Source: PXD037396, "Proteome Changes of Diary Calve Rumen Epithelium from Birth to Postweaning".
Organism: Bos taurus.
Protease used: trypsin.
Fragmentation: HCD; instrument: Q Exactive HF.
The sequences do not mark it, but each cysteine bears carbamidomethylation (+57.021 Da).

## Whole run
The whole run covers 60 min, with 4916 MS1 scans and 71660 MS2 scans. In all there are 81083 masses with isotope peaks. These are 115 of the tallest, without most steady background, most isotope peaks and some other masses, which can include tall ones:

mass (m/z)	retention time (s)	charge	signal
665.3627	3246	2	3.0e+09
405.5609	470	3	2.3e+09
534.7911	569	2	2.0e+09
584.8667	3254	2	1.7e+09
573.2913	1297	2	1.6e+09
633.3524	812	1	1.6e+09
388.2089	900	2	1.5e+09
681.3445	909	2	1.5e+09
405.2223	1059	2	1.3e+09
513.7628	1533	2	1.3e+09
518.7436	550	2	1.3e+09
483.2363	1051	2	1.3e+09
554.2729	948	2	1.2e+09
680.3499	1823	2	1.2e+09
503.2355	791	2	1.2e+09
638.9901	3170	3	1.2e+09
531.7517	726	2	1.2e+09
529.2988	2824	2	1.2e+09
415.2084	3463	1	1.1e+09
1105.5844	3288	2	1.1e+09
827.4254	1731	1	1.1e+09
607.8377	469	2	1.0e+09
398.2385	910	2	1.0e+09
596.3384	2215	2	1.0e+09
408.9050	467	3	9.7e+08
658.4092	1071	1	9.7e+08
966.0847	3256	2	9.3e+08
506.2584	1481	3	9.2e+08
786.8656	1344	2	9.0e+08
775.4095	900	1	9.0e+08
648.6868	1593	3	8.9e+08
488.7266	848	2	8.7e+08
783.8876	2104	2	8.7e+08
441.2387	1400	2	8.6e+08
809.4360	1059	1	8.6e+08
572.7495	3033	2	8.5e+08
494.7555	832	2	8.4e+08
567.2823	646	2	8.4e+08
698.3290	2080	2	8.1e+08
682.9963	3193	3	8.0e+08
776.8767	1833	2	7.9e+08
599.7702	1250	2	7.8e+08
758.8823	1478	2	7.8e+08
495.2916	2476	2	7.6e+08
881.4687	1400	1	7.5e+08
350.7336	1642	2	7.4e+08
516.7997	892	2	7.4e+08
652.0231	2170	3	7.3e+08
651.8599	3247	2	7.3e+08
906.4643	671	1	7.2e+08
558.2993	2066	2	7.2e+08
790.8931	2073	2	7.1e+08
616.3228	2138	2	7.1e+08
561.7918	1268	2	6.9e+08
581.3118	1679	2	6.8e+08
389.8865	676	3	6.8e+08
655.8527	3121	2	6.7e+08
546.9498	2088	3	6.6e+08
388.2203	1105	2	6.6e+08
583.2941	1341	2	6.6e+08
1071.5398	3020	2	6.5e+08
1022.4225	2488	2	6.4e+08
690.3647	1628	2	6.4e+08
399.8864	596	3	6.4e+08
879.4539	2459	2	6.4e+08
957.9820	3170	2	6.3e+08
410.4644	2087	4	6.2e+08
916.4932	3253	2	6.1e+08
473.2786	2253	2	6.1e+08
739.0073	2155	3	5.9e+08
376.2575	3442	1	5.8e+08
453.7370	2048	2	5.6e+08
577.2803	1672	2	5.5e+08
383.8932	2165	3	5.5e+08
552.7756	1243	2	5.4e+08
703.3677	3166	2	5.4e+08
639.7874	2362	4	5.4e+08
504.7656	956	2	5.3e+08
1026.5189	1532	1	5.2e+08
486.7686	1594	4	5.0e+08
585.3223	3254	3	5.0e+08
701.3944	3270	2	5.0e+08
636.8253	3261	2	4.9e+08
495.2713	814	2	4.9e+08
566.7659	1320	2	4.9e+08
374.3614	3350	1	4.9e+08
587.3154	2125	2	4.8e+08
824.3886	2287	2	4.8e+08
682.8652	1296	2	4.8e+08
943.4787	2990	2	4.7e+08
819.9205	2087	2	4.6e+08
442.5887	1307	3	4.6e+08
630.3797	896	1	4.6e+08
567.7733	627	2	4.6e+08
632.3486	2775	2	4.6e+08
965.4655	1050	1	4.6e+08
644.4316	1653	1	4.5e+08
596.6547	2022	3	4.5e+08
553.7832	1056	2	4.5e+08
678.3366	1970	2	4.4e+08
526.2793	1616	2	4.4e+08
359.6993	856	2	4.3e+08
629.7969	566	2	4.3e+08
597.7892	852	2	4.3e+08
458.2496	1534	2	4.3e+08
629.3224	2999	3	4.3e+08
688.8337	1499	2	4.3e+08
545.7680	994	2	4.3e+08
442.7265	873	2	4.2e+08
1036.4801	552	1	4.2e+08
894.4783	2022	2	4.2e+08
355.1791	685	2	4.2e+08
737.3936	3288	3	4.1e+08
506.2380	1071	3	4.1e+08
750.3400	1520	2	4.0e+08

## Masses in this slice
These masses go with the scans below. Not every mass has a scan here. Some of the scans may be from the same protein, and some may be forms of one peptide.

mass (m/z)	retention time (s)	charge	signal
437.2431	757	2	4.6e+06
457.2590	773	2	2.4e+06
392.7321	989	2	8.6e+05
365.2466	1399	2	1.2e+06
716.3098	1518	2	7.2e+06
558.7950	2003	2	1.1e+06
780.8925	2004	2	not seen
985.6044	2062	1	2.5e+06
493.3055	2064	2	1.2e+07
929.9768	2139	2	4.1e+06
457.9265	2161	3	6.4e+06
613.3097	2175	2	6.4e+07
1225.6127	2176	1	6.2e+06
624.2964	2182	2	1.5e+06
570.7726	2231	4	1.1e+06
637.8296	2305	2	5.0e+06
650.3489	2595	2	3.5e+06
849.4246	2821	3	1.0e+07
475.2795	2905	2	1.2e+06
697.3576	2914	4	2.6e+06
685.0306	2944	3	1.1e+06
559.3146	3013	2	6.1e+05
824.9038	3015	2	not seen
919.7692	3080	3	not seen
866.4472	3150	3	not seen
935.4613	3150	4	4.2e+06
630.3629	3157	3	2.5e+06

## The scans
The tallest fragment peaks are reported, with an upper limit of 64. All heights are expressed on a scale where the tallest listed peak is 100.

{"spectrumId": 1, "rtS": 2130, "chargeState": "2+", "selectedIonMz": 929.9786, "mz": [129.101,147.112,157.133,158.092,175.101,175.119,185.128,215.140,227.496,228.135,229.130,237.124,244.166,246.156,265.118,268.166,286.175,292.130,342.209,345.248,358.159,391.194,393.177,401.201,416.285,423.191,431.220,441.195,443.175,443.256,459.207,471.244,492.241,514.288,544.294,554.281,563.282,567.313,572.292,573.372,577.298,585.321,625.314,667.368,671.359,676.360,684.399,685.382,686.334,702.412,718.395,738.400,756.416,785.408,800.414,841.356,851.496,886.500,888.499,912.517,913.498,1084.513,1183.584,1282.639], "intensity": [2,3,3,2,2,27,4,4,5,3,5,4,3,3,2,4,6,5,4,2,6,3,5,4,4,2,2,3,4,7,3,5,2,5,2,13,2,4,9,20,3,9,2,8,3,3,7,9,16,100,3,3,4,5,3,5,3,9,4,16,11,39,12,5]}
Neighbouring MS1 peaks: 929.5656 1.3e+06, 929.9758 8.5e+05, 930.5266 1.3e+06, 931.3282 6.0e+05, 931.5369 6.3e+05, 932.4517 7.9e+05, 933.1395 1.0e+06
Likeliest peptide: AITYQVVPSDVPSEEPK, 99%
Protein: Eukaryotic translation initiation factor 2A (EIF2A, A0AAA9SB04)
Labelled peaks: y1-H2O = 129.101, y1 = 147.112, a2 = 157.133, b2 = 185.128, y2 = 244.166, b3-H2O = 268.166, b3 = 286.175, YQV internal = 391.194, TYQ internal = 393.177, PSEE internal = 443.175, TYQV internal = 492.241, b5 = 577.298, b6 = 676.360, y6 = 686.334, y7 = 785.408, y10 = 1084.513, y11 = 1183.584, y12 = 1282.639

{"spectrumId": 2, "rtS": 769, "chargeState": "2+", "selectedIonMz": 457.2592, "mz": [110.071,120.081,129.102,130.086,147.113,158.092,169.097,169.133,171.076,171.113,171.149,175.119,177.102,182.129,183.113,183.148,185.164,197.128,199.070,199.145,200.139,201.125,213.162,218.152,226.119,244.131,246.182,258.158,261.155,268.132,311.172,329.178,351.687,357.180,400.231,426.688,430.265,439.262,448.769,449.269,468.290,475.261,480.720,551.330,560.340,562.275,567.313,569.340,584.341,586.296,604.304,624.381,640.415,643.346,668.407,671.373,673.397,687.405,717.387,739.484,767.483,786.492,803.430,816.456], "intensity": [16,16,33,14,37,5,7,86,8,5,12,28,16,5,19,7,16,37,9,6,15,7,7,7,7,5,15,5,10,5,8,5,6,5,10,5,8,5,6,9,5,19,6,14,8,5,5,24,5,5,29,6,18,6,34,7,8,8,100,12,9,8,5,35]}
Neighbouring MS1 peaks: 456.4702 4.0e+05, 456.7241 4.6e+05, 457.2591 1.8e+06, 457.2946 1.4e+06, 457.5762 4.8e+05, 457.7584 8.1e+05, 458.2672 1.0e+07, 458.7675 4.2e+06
Likeliest peptide: PVLETAQR, 99%
Protein: Persulfide dioxygenase ETHE1, mitochondrial (ETHE1, Q3T094)
Labelled peaks: y1-NH3 = 158.092, a2 = 169.133, y1 = 175.119, b2 = 197.128, b4 = 439.262, y4 = 475.261, y5-H2O = 586.296, y5 = 604.304, y6 = 717.387, y7 = 816.456

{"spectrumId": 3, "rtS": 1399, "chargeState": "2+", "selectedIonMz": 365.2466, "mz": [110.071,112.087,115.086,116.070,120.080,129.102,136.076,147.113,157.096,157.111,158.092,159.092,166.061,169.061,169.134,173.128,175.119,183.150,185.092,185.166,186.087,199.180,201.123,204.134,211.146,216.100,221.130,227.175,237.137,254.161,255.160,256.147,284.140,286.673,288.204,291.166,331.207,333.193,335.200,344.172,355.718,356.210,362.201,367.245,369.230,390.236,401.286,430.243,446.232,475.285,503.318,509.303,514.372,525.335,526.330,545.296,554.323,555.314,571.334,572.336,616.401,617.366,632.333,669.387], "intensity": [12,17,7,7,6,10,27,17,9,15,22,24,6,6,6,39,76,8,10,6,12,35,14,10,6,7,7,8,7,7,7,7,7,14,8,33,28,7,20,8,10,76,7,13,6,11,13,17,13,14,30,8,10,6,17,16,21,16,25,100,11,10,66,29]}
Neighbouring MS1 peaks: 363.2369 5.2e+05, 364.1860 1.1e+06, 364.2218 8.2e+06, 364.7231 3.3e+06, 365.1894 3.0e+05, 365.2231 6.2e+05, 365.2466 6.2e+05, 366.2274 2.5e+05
Likeliest peptide: LILVSGK, 90%
Protein: Ubiquitin-like protein 3 (UBL3, Q2TA46)
Labelled peaks: y1-H2O = 129.102, y1 = 147.113, a2 = 199.180, y2 = 204.134, b2 = 227.175, y3 = 291.166, y4 = 390.236, y5 = 503.318, y6 = 616.401

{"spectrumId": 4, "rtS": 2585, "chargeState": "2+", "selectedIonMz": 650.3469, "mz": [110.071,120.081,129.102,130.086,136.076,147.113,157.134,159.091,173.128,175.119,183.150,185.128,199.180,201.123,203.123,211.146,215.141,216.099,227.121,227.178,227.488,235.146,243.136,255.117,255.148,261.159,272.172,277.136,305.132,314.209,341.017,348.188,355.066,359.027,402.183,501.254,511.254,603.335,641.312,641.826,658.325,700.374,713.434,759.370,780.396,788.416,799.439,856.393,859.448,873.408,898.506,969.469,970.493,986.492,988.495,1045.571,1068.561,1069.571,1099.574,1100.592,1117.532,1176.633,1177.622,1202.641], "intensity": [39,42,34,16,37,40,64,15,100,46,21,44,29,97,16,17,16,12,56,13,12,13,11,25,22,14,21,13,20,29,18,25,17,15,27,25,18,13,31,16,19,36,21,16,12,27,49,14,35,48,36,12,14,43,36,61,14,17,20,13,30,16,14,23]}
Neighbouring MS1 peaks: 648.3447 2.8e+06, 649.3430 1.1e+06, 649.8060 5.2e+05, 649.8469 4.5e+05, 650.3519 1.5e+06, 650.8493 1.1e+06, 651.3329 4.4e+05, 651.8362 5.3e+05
Likeliest peptide: [+26.0157]-PMFVVNTNVPR, 80%
Protein: Macrophage migration inhibitory factor (MIF, P80177), if the peptide is right
Labelled peaks: F immonium = 120.081, y1 = 175.119, a2 = 227.121, b2 = 255.117, y2-NH3 = 255.148, y2 = 272.172, b3 = 402.183, b4 = 501.254, parent-NH3(2+) = 641.826, y6 = 700.374, y7 = 799.439, y8 = 898.506, y9 = 1045.571, y10 = 1176.633

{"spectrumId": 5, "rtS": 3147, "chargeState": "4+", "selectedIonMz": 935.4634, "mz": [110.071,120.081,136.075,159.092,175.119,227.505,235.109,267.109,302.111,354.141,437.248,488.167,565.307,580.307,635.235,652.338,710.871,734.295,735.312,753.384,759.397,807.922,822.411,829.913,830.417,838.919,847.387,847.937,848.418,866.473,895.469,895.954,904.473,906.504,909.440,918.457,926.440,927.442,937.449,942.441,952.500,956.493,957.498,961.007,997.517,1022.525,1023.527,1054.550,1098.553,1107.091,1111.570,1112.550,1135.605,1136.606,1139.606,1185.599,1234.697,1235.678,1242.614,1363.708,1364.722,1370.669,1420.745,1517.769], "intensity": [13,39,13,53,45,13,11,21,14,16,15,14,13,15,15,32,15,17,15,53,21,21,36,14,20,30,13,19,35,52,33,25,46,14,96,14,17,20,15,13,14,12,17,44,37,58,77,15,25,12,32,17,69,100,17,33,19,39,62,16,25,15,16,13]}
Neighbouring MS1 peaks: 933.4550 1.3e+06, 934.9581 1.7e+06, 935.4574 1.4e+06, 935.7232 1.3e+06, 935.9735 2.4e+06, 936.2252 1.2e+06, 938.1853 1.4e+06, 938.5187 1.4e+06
Likeliest peptide: EHSLIKPYHGIGSSSTLLWDFQGSTMLTSQYVR, 99%
Protein: LMAN2 protein (LMAN2, A6QP36)
Labelled peaks: H immonium = 110.071, F immonium = 120.081, Y immonium = 136.075, W immonium = 159.092, y1 = 175.119, b2 = 267.109, WD internal = 302.111, b3 = 354.141, y3 = 437.248, y4 = 565.307, b5 = 580.307, y5 = 652.338, y6 = 753.384, b16-H2O(2+) = 838.919, b16(2+) = 847.937, y7 = 866.473, b17-H2O(2+) = 895.469, b17-NH3(2+) = 895.954, b17(2+) = 904.473, b18-NH3(2+) = 952.500, b18(2+) = 961.007, y8 = 997.517, y9 = 1098.553, b20(2+) = 1111.570, y10 = 1185.599, y11 = 1242.614, y12 = 1370.669, y13 = 1517.769
Probable co-eluting peptide: FDGGEEVLISGEFNSLR (2+, m/z 934.96): b6 = 635.235, b7 = 734.295, y7 = 822.411, b8 = 847.387, y8 = 909.440, y9 = 1022.525, y10 = 1135.605

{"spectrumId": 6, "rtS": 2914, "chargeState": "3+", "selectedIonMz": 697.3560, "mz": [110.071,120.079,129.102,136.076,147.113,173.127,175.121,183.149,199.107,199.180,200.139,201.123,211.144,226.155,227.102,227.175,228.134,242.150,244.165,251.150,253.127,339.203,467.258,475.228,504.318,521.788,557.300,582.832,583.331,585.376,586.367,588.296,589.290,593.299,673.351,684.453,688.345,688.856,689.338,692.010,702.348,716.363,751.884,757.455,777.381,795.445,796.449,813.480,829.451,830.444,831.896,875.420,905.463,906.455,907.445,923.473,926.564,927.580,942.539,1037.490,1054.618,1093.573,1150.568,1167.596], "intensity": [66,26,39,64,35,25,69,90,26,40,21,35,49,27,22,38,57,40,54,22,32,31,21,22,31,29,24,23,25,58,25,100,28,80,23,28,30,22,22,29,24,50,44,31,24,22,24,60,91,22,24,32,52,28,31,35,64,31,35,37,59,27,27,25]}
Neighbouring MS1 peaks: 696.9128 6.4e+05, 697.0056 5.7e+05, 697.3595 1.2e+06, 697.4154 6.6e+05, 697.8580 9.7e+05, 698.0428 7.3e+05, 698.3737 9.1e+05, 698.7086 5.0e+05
Likeliest peptide: LNLPKPQQIDFAVPANMR, carrying a calcium ion in place of two protons (+37.947 Da) at an undetermined site, 40%
Protein: Persulfide dioxygenase ETHE1, mitochondrial (ETHE1, Q3T094), if the peptide is right
Labelled peaks: F immonium = 120.079, y1 = 175.121, a2 = 200.139, b2 = 228.134, AVPA internal = 339.203, PQQI internal = 467.258, y5 = 588.296, b10(2+) = 593.299, b12(2+) = 702.348, b13(2+) = 751.884, y15(2+) = 875.420, y8 = 905.463, b10-H2O = 1167.596

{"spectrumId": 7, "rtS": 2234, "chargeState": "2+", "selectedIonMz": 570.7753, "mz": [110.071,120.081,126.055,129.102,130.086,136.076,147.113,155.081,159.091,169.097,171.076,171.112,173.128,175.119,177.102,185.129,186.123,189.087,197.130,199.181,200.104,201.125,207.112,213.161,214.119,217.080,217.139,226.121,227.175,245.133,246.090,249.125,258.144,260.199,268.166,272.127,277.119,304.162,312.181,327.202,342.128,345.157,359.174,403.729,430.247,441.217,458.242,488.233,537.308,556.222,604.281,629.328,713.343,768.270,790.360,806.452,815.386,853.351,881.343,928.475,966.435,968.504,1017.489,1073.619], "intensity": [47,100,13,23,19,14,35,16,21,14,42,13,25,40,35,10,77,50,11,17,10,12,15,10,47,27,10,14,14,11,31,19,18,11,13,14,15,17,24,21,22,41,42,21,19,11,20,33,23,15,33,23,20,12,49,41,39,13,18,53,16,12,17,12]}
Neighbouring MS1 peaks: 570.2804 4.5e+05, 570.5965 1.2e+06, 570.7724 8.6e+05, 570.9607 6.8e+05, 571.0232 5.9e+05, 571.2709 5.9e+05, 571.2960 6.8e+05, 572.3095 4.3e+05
Likeliest peptide: GDEELDSLIK with a sodium ion in place of a proton (+21.982 Da); the site is not settled, 40%
Protein: Histone H2A.Z (H2AZ1, P0C0S4) (or a close relative), if the peptide is right
Labelled peaks: y1-H2O = 129.102, y1-NH3 = 130.086, y1 = 147.113, y2 = 260.199, b7 = 768.270, b8 = 881.343, y8 = 968.504

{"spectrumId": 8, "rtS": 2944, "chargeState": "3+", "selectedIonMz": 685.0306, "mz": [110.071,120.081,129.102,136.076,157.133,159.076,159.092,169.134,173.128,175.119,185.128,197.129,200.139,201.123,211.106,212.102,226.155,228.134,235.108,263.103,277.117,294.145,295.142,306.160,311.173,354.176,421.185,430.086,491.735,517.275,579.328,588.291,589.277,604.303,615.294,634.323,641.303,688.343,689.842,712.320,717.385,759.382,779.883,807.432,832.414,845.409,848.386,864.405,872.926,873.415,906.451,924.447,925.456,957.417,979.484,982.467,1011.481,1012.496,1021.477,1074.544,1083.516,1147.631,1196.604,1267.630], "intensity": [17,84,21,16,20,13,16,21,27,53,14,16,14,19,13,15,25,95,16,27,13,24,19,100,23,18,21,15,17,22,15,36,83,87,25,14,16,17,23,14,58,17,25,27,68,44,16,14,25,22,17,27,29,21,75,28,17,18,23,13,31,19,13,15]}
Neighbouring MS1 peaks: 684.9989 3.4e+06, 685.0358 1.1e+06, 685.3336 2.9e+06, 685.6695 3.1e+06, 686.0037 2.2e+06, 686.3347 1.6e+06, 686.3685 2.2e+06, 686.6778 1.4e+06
Likeliest peptide: LNLPKPQQIDFAVPAN[+0.9840]MR, 99%
Protein: Persulfide dioxygenase ETHE1, mitochondrial (ETHE1, Q3T094)
Labelled peaks: F immonium = 120.081, y1 = 175.119, a2 = 200.139, b2-NH3 = 211.106, b2 = 228.134, y5(2+) = 295.142, y2 = 306.160, PQQ internal = 354.176, y3 = 421.185, PKPQQ internal = 579.328, y5 = 589.277, y6 = 688.343, y7 = 759.382, y8 = 906.451, y9 = 1021.477

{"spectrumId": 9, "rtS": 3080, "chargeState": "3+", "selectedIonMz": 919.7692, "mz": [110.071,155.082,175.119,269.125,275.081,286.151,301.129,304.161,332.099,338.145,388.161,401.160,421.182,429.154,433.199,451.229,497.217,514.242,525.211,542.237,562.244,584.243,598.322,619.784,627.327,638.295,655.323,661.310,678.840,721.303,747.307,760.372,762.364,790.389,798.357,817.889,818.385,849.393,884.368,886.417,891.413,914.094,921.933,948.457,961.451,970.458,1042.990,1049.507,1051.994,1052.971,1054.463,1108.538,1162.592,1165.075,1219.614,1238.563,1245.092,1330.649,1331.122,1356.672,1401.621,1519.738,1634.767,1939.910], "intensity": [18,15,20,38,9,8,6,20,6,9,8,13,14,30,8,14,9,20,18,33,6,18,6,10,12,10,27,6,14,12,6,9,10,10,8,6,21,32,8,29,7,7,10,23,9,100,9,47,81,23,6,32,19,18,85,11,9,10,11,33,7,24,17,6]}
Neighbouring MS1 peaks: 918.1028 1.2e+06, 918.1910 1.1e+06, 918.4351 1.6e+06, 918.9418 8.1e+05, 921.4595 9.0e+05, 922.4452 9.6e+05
Likeliest peptide: PGNCLIYPAHDYHGLTVSTVEEER, 99%
Protein: Persulfide dioxygenase ETHE1, mitochondrial (ETHE1, Q3T094)
Labelled peaks: H immonium = 110.071, b2 = 155.082, y1 = 175.119, b3 = 269.125, NC internal = 275.081, y2-H2O = 286.151, YH internal = 301.129, y2 = 304.161, a4 = 401.160, PAHD internal = 421.182, b4 = 429.154, y3 = 433.199, a5 = 514.242, b5-NH3 = 525.211, b5 = 542.237, y4 = 562.244, PAHDY internal = 584.243, b11(2+) = 619.784, a6 = 627.327, b6-NH3 = 638.295, b6 = 655.323, y5 = 661.310, y12(2+) = 678.840, PAHDYH internal = 721.303, y13(2+) = 760.372, y6 = 762.364, a7 = 790.389, b14(2+) = 798.357, y14(2+) = 817.889, b7 = 818.385, y7 = 849.393, y15(2+) = 886.417, parent-NH3(3+) = 914.094, y16(2+) = 921.933, y8 = 948.457, y17-H2O(2+) = 961.451, y17(2+) = 970.458, y18-H2O(2+) = 1042.990, y9 = 1049.507, y18(2+) = 1051.994, y19(2+) = 1108.538, y10 = 1162.592, y20(2+) = 1165.075, y11 = 1219.614, b11 = 1238.563, y21(2+) = 1245.092, y12 = 1356.672, b12 = 1401.621, y13 = 1519.738, y14 = 1634.767, y17 = 1939.910

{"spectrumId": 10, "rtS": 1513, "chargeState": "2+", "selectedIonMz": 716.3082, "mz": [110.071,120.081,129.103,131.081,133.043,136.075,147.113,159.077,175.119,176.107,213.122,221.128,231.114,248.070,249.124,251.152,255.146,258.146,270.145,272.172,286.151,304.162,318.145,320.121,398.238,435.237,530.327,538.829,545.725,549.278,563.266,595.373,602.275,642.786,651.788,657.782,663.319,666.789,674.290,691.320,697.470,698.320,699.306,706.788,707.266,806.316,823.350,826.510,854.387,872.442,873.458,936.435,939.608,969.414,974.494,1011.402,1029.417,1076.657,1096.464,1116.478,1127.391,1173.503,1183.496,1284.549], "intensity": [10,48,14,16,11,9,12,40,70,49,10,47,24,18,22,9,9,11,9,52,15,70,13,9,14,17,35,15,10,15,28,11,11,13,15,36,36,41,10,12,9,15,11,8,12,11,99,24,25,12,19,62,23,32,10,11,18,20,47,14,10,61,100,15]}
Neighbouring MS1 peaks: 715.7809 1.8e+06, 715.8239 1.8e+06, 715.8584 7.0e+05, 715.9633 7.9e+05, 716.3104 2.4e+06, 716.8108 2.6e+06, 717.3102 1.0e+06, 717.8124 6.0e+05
Likeliest peptide: FTSCLCNNYPR, 99%
Protein: Prolactin-inducible protein homolog (PIP, P60986)
Labelled peaks: F immonium = 120.081, C(cam) immonium = 133.043, Y immonium = 136.075, y1 = 175.119, a2 = 221.128, b2-H2O = 231.114, SC internal = 248.070, b2 = 249.124, y2-NH3 = 255.146, y2 = 272.172, b3-H2O = 318.145, y3 = 435.237, y4 = 549.278, y5 = 663.319, y6 = 823.350, y7 = 936.435, y8 = 1096.464, y9 = 1183.496, y10 = 1284.549
Probable co-eluting peptide: SAVGFDYQGETEK (2+, m/z 715.82): y1 = 147.113, b2 = 159.077, b3 = 258.146, y5 = 563.266, y7 = 854.387, y8 = 969.414, y9 = 1116.478, y10 = 1173.503

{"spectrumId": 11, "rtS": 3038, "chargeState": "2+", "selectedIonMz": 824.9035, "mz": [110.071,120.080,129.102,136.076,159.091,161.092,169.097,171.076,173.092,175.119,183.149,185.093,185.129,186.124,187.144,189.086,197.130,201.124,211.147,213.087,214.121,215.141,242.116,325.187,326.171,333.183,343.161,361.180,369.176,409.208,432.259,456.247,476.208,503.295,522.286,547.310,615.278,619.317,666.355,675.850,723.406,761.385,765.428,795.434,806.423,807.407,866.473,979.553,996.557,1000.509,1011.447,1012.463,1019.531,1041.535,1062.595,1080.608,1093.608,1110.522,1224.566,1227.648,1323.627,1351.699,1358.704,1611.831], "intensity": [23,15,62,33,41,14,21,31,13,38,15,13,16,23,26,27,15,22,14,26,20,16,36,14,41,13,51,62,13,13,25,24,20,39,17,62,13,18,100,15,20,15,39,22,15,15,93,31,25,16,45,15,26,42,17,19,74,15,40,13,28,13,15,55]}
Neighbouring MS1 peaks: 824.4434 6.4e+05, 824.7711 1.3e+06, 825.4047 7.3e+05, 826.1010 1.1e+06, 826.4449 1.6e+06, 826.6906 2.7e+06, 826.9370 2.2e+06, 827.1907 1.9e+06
Likeliest peptide: DPIVNVWYSVN[+0.9840]GER, 99%
Protein: Eukaryotic translation initiation factor 3 subunit I (EIF3I, Q5E966)
Labelled peaks: Y immonium = 136.076, W immonium = 159.091, y1 = 175.119, a2 = 185.093, b2 = 213.087, b3 = 326.171, y3 = 361.180, y4 = 476.208, b7-H2O = 806.423, b7-NH3 = 807.407, y8 = 1011.447, y9 = 1110.522, y10 = 1224.566, y11 = 1323.627

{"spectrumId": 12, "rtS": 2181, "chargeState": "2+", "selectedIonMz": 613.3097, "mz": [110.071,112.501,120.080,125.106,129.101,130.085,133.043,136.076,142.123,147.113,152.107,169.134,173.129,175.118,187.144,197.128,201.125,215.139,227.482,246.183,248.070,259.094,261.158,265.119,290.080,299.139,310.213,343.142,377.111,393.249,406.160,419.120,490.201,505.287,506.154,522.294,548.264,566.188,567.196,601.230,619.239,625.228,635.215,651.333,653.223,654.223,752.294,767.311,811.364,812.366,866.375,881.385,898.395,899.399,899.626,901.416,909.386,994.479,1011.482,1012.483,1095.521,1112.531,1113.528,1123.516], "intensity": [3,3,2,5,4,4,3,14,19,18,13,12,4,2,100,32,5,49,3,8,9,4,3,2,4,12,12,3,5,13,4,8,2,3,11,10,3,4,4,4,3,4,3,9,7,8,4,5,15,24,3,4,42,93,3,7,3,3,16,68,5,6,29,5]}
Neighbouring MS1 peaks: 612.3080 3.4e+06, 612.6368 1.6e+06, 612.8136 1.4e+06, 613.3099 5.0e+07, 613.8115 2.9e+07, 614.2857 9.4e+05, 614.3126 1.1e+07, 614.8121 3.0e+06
Likeliest peptide: LTLSCEEFVK, 99%
Protein: Persulfide dioxygenase ETHE1, mitochondrial (ETHE1, Q3T094)
Labelled peaks: F immonium = 120.080, y1-H2O = 129.101, y1-NH3 = 130.085, C(cam) immonium = 133.043, y1 = 147.113, LS-CO internal = 173.129, a2 = 187.144, b2-H2O = 197.128, LS internal = 201.125, b2 = 215.139, y2 = 246.183, SC internal = 248.070, EE internal = 259.094, CE internal = 290.080, b3-H2O = 310.213, SCE internal = 377.111, y3 = 393.249, EEF internal = 406.160, CEE internal = 419.120, SCEE internal = 506.154, y4 = 522.294, CEEF internal = 566.188, y5 = 651.333, y6 = 811.364, y7 = 898.395, y8 = 1011.482, y9 = 1112.531

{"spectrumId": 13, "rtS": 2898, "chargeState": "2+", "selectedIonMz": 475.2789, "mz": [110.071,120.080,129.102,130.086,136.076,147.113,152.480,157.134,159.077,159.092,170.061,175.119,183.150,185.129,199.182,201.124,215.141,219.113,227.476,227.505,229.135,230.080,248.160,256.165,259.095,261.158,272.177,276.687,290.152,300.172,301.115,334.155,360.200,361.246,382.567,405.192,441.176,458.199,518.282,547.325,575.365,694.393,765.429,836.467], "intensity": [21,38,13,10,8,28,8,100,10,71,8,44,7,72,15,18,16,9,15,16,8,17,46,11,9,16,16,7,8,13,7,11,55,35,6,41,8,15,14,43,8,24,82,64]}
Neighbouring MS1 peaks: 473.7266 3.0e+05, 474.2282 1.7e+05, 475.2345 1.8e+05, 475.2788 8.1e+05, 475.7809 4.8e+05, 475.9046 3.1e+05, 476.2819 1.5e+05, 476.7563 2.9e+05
Likeliest peptide: LAAFWLTK, 99%
Protein: Regulator of microtubule dynamics protein 1 (RMDN1, Q32KL4)
Labelled peaks: F immonium = 120.080, y1-H2O = 129.102, y1-NH3 = 130.086, y1 = 147.113, a2 = 157.134, W immonium = 159.092, b2 = 185.129, LT internal = 215.141, AF internal = 219.113, y2 = 248.160, b3 = 256.165, WL-CO internal = 272.177, AAF internal = 290.152, WL internal = 300.172, FW internal = 334.155, y3 = 361.246, AFW internal = 405.192, y4 = 547.325, y5 = 694.393, y6 = 765.429, y7 = 836.467

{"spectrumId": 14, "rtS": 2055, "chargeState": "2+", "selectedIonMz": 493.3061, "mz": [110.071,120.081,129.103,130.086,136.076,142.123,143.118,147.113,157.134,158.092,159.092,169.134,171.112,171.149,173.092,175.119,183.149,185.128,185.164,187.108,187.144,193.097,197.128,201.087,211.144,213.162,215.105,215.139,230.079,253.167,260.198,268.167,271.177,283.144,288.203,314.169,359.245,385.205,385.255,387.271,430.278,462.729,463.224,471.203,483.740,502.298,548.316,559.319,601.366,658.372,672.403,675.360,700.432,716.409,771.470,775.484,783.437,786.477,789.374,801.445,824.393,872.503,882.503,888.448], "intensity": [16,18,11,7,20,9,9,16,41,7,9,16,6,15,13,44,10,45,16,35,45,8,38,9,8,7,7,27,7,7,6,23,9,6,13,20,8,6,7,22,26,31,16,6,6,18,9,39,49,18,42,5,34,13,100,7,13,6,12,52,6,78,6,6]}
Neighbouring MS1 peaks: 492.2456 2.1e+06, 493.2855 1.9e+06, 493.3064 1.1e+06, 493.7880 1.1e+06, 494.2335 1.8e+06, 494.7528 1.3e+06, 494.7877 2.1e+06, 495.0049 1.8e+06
Likeliest peptide: ITAVVDVIR, 99%
Protein: Prolactin-inducible protein homolog (PIP, P60986)
Labelled peaks: AV-CO internal = 143.118, y1-NH3 = 158.092, AV internal = 171.112, TA internal = 173.092, y1 = 175.119, VI-CO internal = 185.164, a2 = 187.144, b2-H2O = 197.128, VI internal = 213.162, b2 = 215.139, b3-H2O = 268.167, y2-NH3 = 271.177, y2 = 288.203, VVD internal = 314.169, AVVD internal = 385.205, y3 = 387.271, y4 = 502.298, y5 = 601.366, y6 = 700.432, y7 = 771.470

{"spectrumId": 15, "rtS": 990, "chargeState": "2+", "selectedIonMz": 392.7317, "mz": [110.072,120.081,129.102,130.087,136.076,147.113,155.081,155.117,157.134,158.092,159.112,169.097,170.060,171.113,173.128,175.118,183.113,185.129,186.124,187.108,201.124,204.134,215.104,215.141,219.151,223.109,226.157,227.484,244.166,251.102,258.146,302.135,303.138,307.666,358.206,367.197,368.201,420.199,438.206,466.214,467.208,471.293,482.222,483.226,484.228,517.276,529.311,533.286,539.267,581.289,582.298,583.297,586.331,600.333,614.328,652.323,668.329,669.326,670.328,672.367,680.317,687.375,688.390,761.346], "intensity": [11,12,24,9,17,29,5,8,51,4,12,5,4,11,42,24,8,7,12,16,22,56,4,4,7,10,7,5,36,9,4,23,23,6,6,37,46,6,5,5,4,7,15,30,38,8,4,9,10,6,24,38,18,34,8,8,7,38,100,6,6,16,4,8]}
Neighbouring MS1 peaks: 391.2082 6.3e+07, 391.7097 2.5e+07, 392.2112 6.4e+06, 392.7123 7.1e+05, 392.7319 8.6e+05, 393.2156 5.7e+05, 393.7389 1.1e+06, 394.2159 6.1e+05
Likeliest peptide: AIELNPK, 75%
Protein: Regulator of microtubule dynamics protein 1 (RMDN1, Q32KL4), if the peptide is right
Labelled peaks: y1-H2O = 129.102, y1-NH3 = 130.087, y1 = 147.113, a2 = 157.134, b2 = 185.129, y2-H2O = 226.157, y2 = 244.166, y3 = 358.206, y4 = 471.293, y5 = 600.333

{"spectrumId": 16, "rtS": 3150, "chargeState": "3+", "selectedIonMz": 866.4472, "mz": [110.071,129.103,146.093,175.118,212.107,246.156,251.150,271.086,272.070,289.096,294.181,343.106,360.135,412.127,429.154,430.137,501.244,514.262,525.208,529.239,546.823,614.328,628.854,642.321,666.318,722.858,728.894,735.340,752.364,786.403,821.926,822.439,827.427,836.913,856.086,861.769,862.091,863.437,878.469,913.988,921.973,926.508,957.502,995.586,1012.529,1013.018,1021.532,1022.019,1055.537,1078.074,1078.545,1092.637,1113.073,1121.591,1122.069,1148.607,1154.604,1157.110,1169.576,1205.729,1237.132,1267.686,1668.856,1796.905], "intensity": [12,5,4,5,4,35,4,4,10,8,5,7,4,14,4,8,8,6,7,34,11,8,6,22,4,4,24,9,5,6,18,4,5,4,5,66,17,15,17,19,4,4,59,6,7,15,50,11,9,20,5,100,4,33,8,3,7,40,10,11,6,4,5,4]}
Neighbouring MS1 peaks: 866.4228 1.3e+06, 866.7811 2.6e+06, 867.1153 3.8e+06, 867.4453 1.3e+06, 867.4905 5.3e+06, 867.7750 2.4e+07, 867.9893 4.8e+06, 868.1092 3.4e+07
Likeliest peptide: QCAS[-18.0106]LQTAIADAEQRGELALKDAR, 35%
Protein: Keratin, type II cytoskeletal 75 (KRT75, Q08D91) (or a close relative), if the peptide is right
Labelled peaks: y1 = 175.118, y2 = 246.156, b2-H2O = 271.086, b2-NH3 = 272.070, b2 = 289.096, b3-NH3 = 343.106, b3 = 360.135, b4-NH3 = 412.127, b4 = 429.154, b5-NH3 = 525.208, y11(2+) = 628.854, y13(2+) = 728.894, y14(2+) = 786.403, y15(2+) = 821.926, y16(2+) = 878.469, y17(2+) = 913.988

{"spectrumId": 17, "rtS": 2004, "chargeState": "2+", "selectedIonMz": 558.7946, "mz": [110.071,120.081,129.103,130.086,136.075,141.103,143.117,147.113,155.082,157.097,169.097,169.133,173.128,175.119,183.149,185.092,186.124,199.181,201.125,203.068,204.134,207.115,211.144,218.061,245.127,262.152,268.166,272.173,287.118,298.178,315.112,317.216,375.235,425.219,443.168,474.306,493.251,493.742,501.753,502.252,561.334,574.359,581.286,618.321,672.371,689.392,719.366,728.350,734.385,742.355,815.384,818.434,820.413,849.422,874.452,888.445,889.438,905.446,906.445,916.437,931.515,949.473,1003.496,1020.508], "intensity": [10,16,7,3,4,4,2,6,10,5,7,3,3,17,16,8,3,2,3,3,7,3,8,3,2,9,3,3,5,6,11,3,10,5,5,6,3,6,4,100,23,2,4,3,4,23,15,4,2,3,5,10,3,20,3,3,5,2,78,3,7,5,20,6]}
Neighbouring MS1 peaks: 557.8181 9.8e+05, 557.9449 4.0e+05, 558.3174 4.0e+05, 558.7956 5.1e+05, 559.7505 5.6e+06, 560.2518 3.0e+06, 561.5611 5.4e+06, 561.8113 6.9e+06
Likeliest peptide: LPGCQSVISR, 99%
Protein: Persulfide dioxygenase ETHE1, mitochondrial (ETHE1, Q3T094)
Labelled peaks: PG internal = 155.082, IS-CO internal = 173.128, y1 = 175.119, a2 = 183.149, IS internal = 201.125, b2 = 211.144, GC internal = 218.061, y2-NH3 = 245.127, y2 = 262.152, b3 = 268.166, PGC internal = 315.112, y3 = 375.235, y7(2+) = 425.219, PGCQ internal = 443.168, y4 = 474.306, y9-H2O(2+) = 493.251, y9-NH3(2+) = 493.742, y9(2+) = 502.252, y5 = 561.334, y6-NH3 = 672.371, y6 = 689.392, b7 = 742.355, y7 = 849.422, y8-H2O = 888.445, y8 = 906.445, y9 = 1003.496

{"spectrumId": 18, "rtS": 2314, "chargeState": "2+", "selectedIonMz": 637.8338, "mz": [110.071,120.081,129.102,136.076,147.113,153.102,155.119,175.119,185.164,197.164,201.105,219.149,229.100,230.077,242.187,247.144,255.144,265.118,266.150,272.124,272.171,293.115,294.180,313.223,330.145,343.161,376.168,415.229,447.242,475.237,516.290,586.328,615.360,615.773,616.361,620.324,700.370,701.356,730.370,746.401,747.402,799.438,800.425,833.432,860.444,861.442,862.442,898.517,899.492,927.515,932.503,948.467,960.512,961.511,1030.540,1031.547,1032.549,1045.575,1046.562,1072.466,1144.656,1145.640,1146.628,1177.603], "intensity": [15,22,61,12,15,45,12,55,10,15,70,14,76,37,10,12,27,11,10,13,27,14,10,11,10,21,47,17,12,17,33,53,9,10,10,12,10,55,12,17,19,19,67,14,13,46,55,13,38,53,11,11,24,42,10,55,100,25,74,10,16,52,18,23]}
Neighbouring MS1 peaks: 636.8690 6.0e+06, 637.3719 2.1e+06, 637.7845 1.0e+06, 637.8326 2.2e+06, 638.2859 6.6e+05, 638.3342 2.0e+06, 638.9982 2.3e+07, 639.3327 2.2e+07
Likeliest peptide: PMFVVN[+0.9840]TNVPR, 98%
Protein: Macrophage migration inhibitory factor (MIF, P80177)
Labelled peaks: F immonium = 120.081, y1 = 175.119, a2 = 201.105, b2 = 229.100, y2-NH3 = 255.144, y2 = 272.171, b3 = 376.168, a4 = 447.242, b4 = 475.237, y5 = 586.328, y6 = 701.356, y7 = 800.425, y8 = 899.492, y9 = 1046.562, y10 = 1177.603

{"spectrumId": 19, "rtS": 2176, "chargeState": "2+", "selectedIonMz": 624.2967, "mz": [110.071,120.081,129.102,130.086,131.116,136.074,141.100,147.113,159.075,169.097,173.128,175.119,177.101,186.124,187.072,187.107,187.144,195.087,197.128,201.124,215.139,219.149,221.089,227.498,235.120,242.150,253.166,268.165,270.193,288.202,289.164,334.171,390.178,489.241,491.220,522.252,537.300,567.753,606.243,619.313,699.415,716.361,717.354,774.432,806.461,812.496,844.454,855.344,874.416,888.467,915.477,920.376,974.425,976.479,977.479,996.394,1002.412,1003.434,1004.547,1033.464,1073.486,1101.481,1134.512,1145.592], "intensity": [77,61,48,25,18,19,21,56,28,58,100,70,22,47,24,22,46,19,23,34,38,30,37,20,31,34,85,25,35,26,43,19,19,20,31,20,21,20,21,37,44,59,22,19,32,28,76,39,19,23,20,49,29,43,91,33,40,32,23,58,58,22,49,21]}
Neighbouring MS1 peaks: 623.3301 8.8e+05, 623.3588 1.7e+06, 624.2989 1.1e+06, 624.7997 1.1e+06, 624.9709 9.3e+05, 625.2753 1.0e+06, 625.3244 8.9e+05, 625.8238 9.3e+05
Relative to scan 12, this peptide measures about 21.97 Da heavier. Recurring here: scan 12's b2 and y1. Shifted by that mass: that scan's y7 to 920.376, y8 to 1033.464, y9 to 1134.512.
Likeliest peptide: LTLSCEEFVK, carrying a sodium ion in place of a proton (+21.982 Da) at an undetermined site, 90%
Protein: Persulfide dioxygenase ETHE1, mitochondrial (ETHE1, Q3T094)
Labelled peaks: F immonium = 120.081, y1-H2O = 129.102, y1-NH3 = 130.086, y1 = 147.113, a2 = 187.144, b2-H2O = 197.128, b2 = 215.139, y9(2+) = 567.753, b7 = 855.344, y7 = 920.376, a8 = 974.425, b8 = 1002.412, y8 = 1033.464, a9 = 1073.486, b9 = 1101.481, y9 = 1134.512

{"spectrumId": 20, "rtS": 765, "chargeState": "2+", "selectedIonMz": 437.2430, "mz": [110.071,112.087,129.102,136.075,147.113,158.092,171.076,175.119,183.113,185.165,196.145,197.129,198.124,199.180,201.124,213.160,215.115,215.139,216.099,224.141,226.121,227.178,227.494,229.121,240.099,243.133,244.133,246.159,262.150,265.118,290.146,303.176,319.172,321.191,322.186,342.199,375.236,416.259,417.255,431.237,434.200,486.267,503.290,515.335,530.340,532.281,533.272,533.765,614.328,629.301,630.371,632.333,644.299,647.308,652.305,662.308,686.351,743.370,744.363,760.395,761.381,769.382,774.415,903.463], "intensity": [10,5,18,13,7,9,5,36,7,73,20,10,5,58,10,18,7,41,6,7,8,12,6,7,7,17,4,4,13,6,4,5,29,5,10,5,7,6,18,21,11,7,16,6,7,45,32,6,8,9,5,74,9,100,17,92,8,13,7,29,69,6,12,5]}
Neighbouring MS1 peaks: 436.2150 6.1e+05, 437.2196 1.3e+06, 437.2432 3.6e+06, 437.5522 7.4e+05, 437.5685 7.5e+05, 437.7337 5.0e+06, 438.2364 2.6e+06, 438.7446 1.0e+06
Likeliest peptide: no reliable match

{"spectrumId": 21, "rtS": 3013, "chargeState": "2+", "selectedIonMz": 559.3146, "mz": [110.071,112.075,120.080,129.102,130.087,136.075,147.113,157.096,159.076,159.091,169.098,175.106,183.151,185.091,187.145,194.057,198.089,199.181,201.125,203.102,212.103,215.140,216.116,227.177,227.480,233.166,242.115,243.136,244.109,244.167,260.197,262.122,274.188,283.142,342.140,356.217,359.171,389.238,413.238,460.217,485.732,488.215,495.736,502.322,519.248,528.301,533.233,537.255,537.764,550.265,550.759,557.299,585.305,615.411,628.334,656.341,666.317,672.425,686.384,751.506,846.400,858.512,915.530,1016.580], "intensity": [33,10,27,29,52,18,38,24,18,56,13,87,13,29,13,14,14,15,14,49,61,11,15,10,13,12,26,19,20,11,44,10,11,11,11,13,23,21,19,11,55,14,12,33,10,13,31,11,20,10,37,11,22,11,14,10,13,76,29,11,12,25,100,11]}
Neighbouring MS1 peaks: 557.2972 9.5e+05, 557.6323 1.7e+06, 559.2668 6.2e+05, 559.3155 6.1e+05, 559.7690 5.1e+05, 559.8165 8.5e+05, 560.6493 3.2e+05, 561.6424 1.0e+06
Likeliest peptide: TTGWGILEIK, 99%
Protein: Phospholipase B-like 1 (PLBD1, Q9GL30)
Labelled peaks: y1-H2O = 129.102, y1-NH3 = 130.087, y1 = 147.113, TG internal = 159.076, W immonium = 159.091, a2 = 175.106, b2-H2O = 185.091, IL-CO internal = 199.181, b2 = 203.102, LE-CO internal = 215.140, IL internal = 227.177, b3-H2O = 242.115, LE internal = 243.136, GW internal = 244.109, y2 = 260.197, ILE internal = 356.217, y3 = 389.238, GILE internal = 413.238, y4 = 502.322, y5 = 615.411, y6 = 672.425, y7 = 858.512, y8 = 915.530, y9 = 1016.580

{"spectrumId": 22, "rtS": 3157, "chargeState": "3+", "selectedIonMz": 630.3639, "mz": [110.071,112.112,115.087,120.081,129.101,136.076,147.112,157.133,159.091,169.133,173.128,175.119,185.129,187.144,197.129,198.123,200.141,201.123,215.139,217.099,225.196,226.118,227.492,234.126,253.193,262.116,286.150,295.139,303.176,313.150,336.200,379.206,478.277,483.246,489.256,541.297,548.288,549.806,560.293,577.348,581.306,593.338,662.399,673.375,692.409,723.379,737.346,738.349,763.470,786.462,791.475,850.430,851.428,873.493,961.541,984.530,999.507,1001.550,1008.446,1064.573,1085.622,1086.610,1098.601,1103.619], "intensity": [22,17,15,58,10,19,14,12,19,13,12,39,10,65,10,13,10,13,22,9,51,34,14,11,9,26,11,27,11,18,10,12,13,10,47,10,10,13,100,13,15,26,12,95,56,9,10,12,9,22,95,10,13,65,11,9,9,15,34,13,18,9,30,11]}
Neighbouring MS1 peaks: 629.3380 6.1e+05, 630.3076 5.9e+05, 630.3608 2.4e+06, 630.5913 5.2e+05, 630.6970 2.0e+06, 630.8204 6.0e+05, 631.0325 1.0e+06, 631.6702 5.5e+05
Likeliest peptide: TLLQHVVPQSLLAWQR, 99%
Protein: Phospholipase B-like 1 (PLBD1, Q9GL30)
Labelled peaks: H immonium = 110.071, LA-CO internal = 157.133, W immonium = 159.091, SL-CO internal = 173.128, y1 = 175.119, LA internal = 185.129, a2 = 187.144, b2-H2O = 197.129, PQ-CO internal = 198.123, SL internal = 201.123, b2 = 215.139, PQ internal = 226.118, y2-NH3 = 286.150, PQS-H2O internal = 295.139, y2 = 303.176, PQS internal = 313.150, HVV internal = 336.200, LQH internal = 379.206, LQHV internal = 478.277, y3 = 489.256, y9-NH3(2+) = 541.297, y9(2+) = 549.806, y4 = 560.293, b5 = 593.338, y5 = 673.375, b6 = 692.409, y6 = 786.462, b7 = 791.475, y7 = 873.493, y8-NH3 = 984.530, y8 = 1001.550, y9 = 1098.601, b10 = 1103.619

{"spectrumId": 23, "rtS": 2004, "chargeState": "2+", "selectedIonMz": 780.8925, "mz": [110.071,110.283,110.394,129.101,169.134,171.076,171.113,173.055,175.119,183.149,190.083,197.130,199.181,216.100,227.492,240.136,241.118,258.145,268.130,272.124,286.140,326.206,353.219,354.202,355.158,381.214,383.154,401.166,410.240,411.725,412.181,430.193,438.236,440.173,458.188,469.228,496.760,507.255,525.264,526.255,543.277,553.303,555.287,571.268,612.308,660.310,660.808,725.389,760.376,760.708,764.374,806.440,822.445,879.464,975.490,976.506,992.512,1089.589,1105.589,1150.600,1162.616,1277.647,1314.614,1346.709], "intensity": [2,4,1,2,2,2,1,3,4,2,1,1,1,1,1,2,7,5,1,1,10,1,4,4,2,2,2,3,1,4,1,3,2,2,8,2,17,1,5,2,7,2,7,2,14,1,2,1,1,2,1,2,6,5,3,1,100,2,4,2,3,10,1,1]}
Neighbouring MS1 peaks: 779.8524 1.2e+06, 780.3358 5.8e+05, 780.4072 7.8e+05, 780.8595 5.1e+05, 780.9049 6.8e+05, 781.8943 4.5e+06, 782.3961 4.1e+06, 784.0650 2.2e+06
Likeliest peptide: none found

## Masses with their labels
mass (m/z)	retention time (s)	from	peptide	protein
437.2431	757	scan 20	no label	-
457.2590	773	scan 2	PVLETAQR	ETHE1
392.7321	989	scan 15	AIELNPK (uncertain)	RMDN1, if the peptide is right
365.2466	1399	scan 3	LILVSGK	UBL3
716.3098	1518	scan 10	FTSCLCNNYPR	PIP
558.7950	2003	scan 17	LPGCQSVISR	ETHE1
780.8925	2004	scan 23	no label	-
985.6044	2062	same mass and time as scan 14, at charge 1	ITAVVDVIR	PIP
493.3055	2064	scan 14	ITAVVDVIR	PIP
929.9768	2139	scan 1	AITYQVVPSDVPSEEPK	EIF2A
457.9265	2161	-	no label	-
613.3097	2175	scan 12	LTLSCEEFVK	ETHE1
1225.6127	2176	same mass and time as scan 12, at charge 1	LTLSCEEFVK	ETHE1
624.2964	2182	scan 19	LTLSCEEFVK plus a sodium ion in place of a proton (+21.982 Da), site not determined	ETHE1
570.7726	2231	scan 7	GDEELDSLIK with a sodium ion in place of a proton (+21.982 Da); the site is not settled (only a guess)	H2AZ1 (or a close relative), if the peptide is right
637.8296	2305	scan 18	PMFVVN[+0.9840]TNVPR	MIF
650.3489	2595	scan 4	[+26.0157]-PMFVVNTNVPR (uncertain)	MIF, if the peptide is right
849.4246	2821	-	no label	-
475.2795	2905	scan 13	LAAFWLTK	RMDN1
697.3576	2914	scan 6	LNLPKPQQIDFAVPANMR + a calcium ion in place of two protons (+37.947 Da) (site open) (only a guess)	ETHE1, if the peptide is right
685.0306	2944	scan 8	LNLPKPQQIDFAVPAN[+0.9840]MR	ETHE1
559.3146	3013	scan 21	TTGWGILEIK	PLBD1
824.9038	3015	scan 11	DPIVNVWYSVN[+0.9840]GER	EIF3I
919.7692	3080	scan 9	PGNCLIYPAHDYHGLTVSTVEEER	ETHE1
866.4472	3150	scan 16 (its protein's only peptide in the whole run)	QCAS[-18.0106]LQTAIADAEQRGELALKDAR (only a guess)	KRT75 (or a close relative), if the peptide is right (rests on one peptide)
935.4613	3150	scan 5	EHSLIKPYHGIGSSSTLLWDFQGSTMLTSQYVR	LMAN2
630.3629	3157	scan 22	TLLQHVVPQSLLAWQR	PLBD1

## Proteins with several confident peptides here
- Scans 2, 8, 9, 12, 17 and 19: 5 peptides of Persulfide dioxygenase ETHE1, mitochondrial (ETHE1, Q3T094). These scans cover residues 53-60, 95-104, 186-209, 215-224 and 229-246 of its 254 residues. Scan 6 may belong here too.
- Scans 10 and 14: 2 peptides of Prolactin-inducible protein homolog (PIP, P60986). These scans cover residues 87-97 and 111-119 of its 145 residues.
- Scans 21 and 22: 2 peptides of Phospholipase B-like 1 (PLBD1, Q9GL30). These scans cover residues 73-82 and 307-322 of its 545 residues.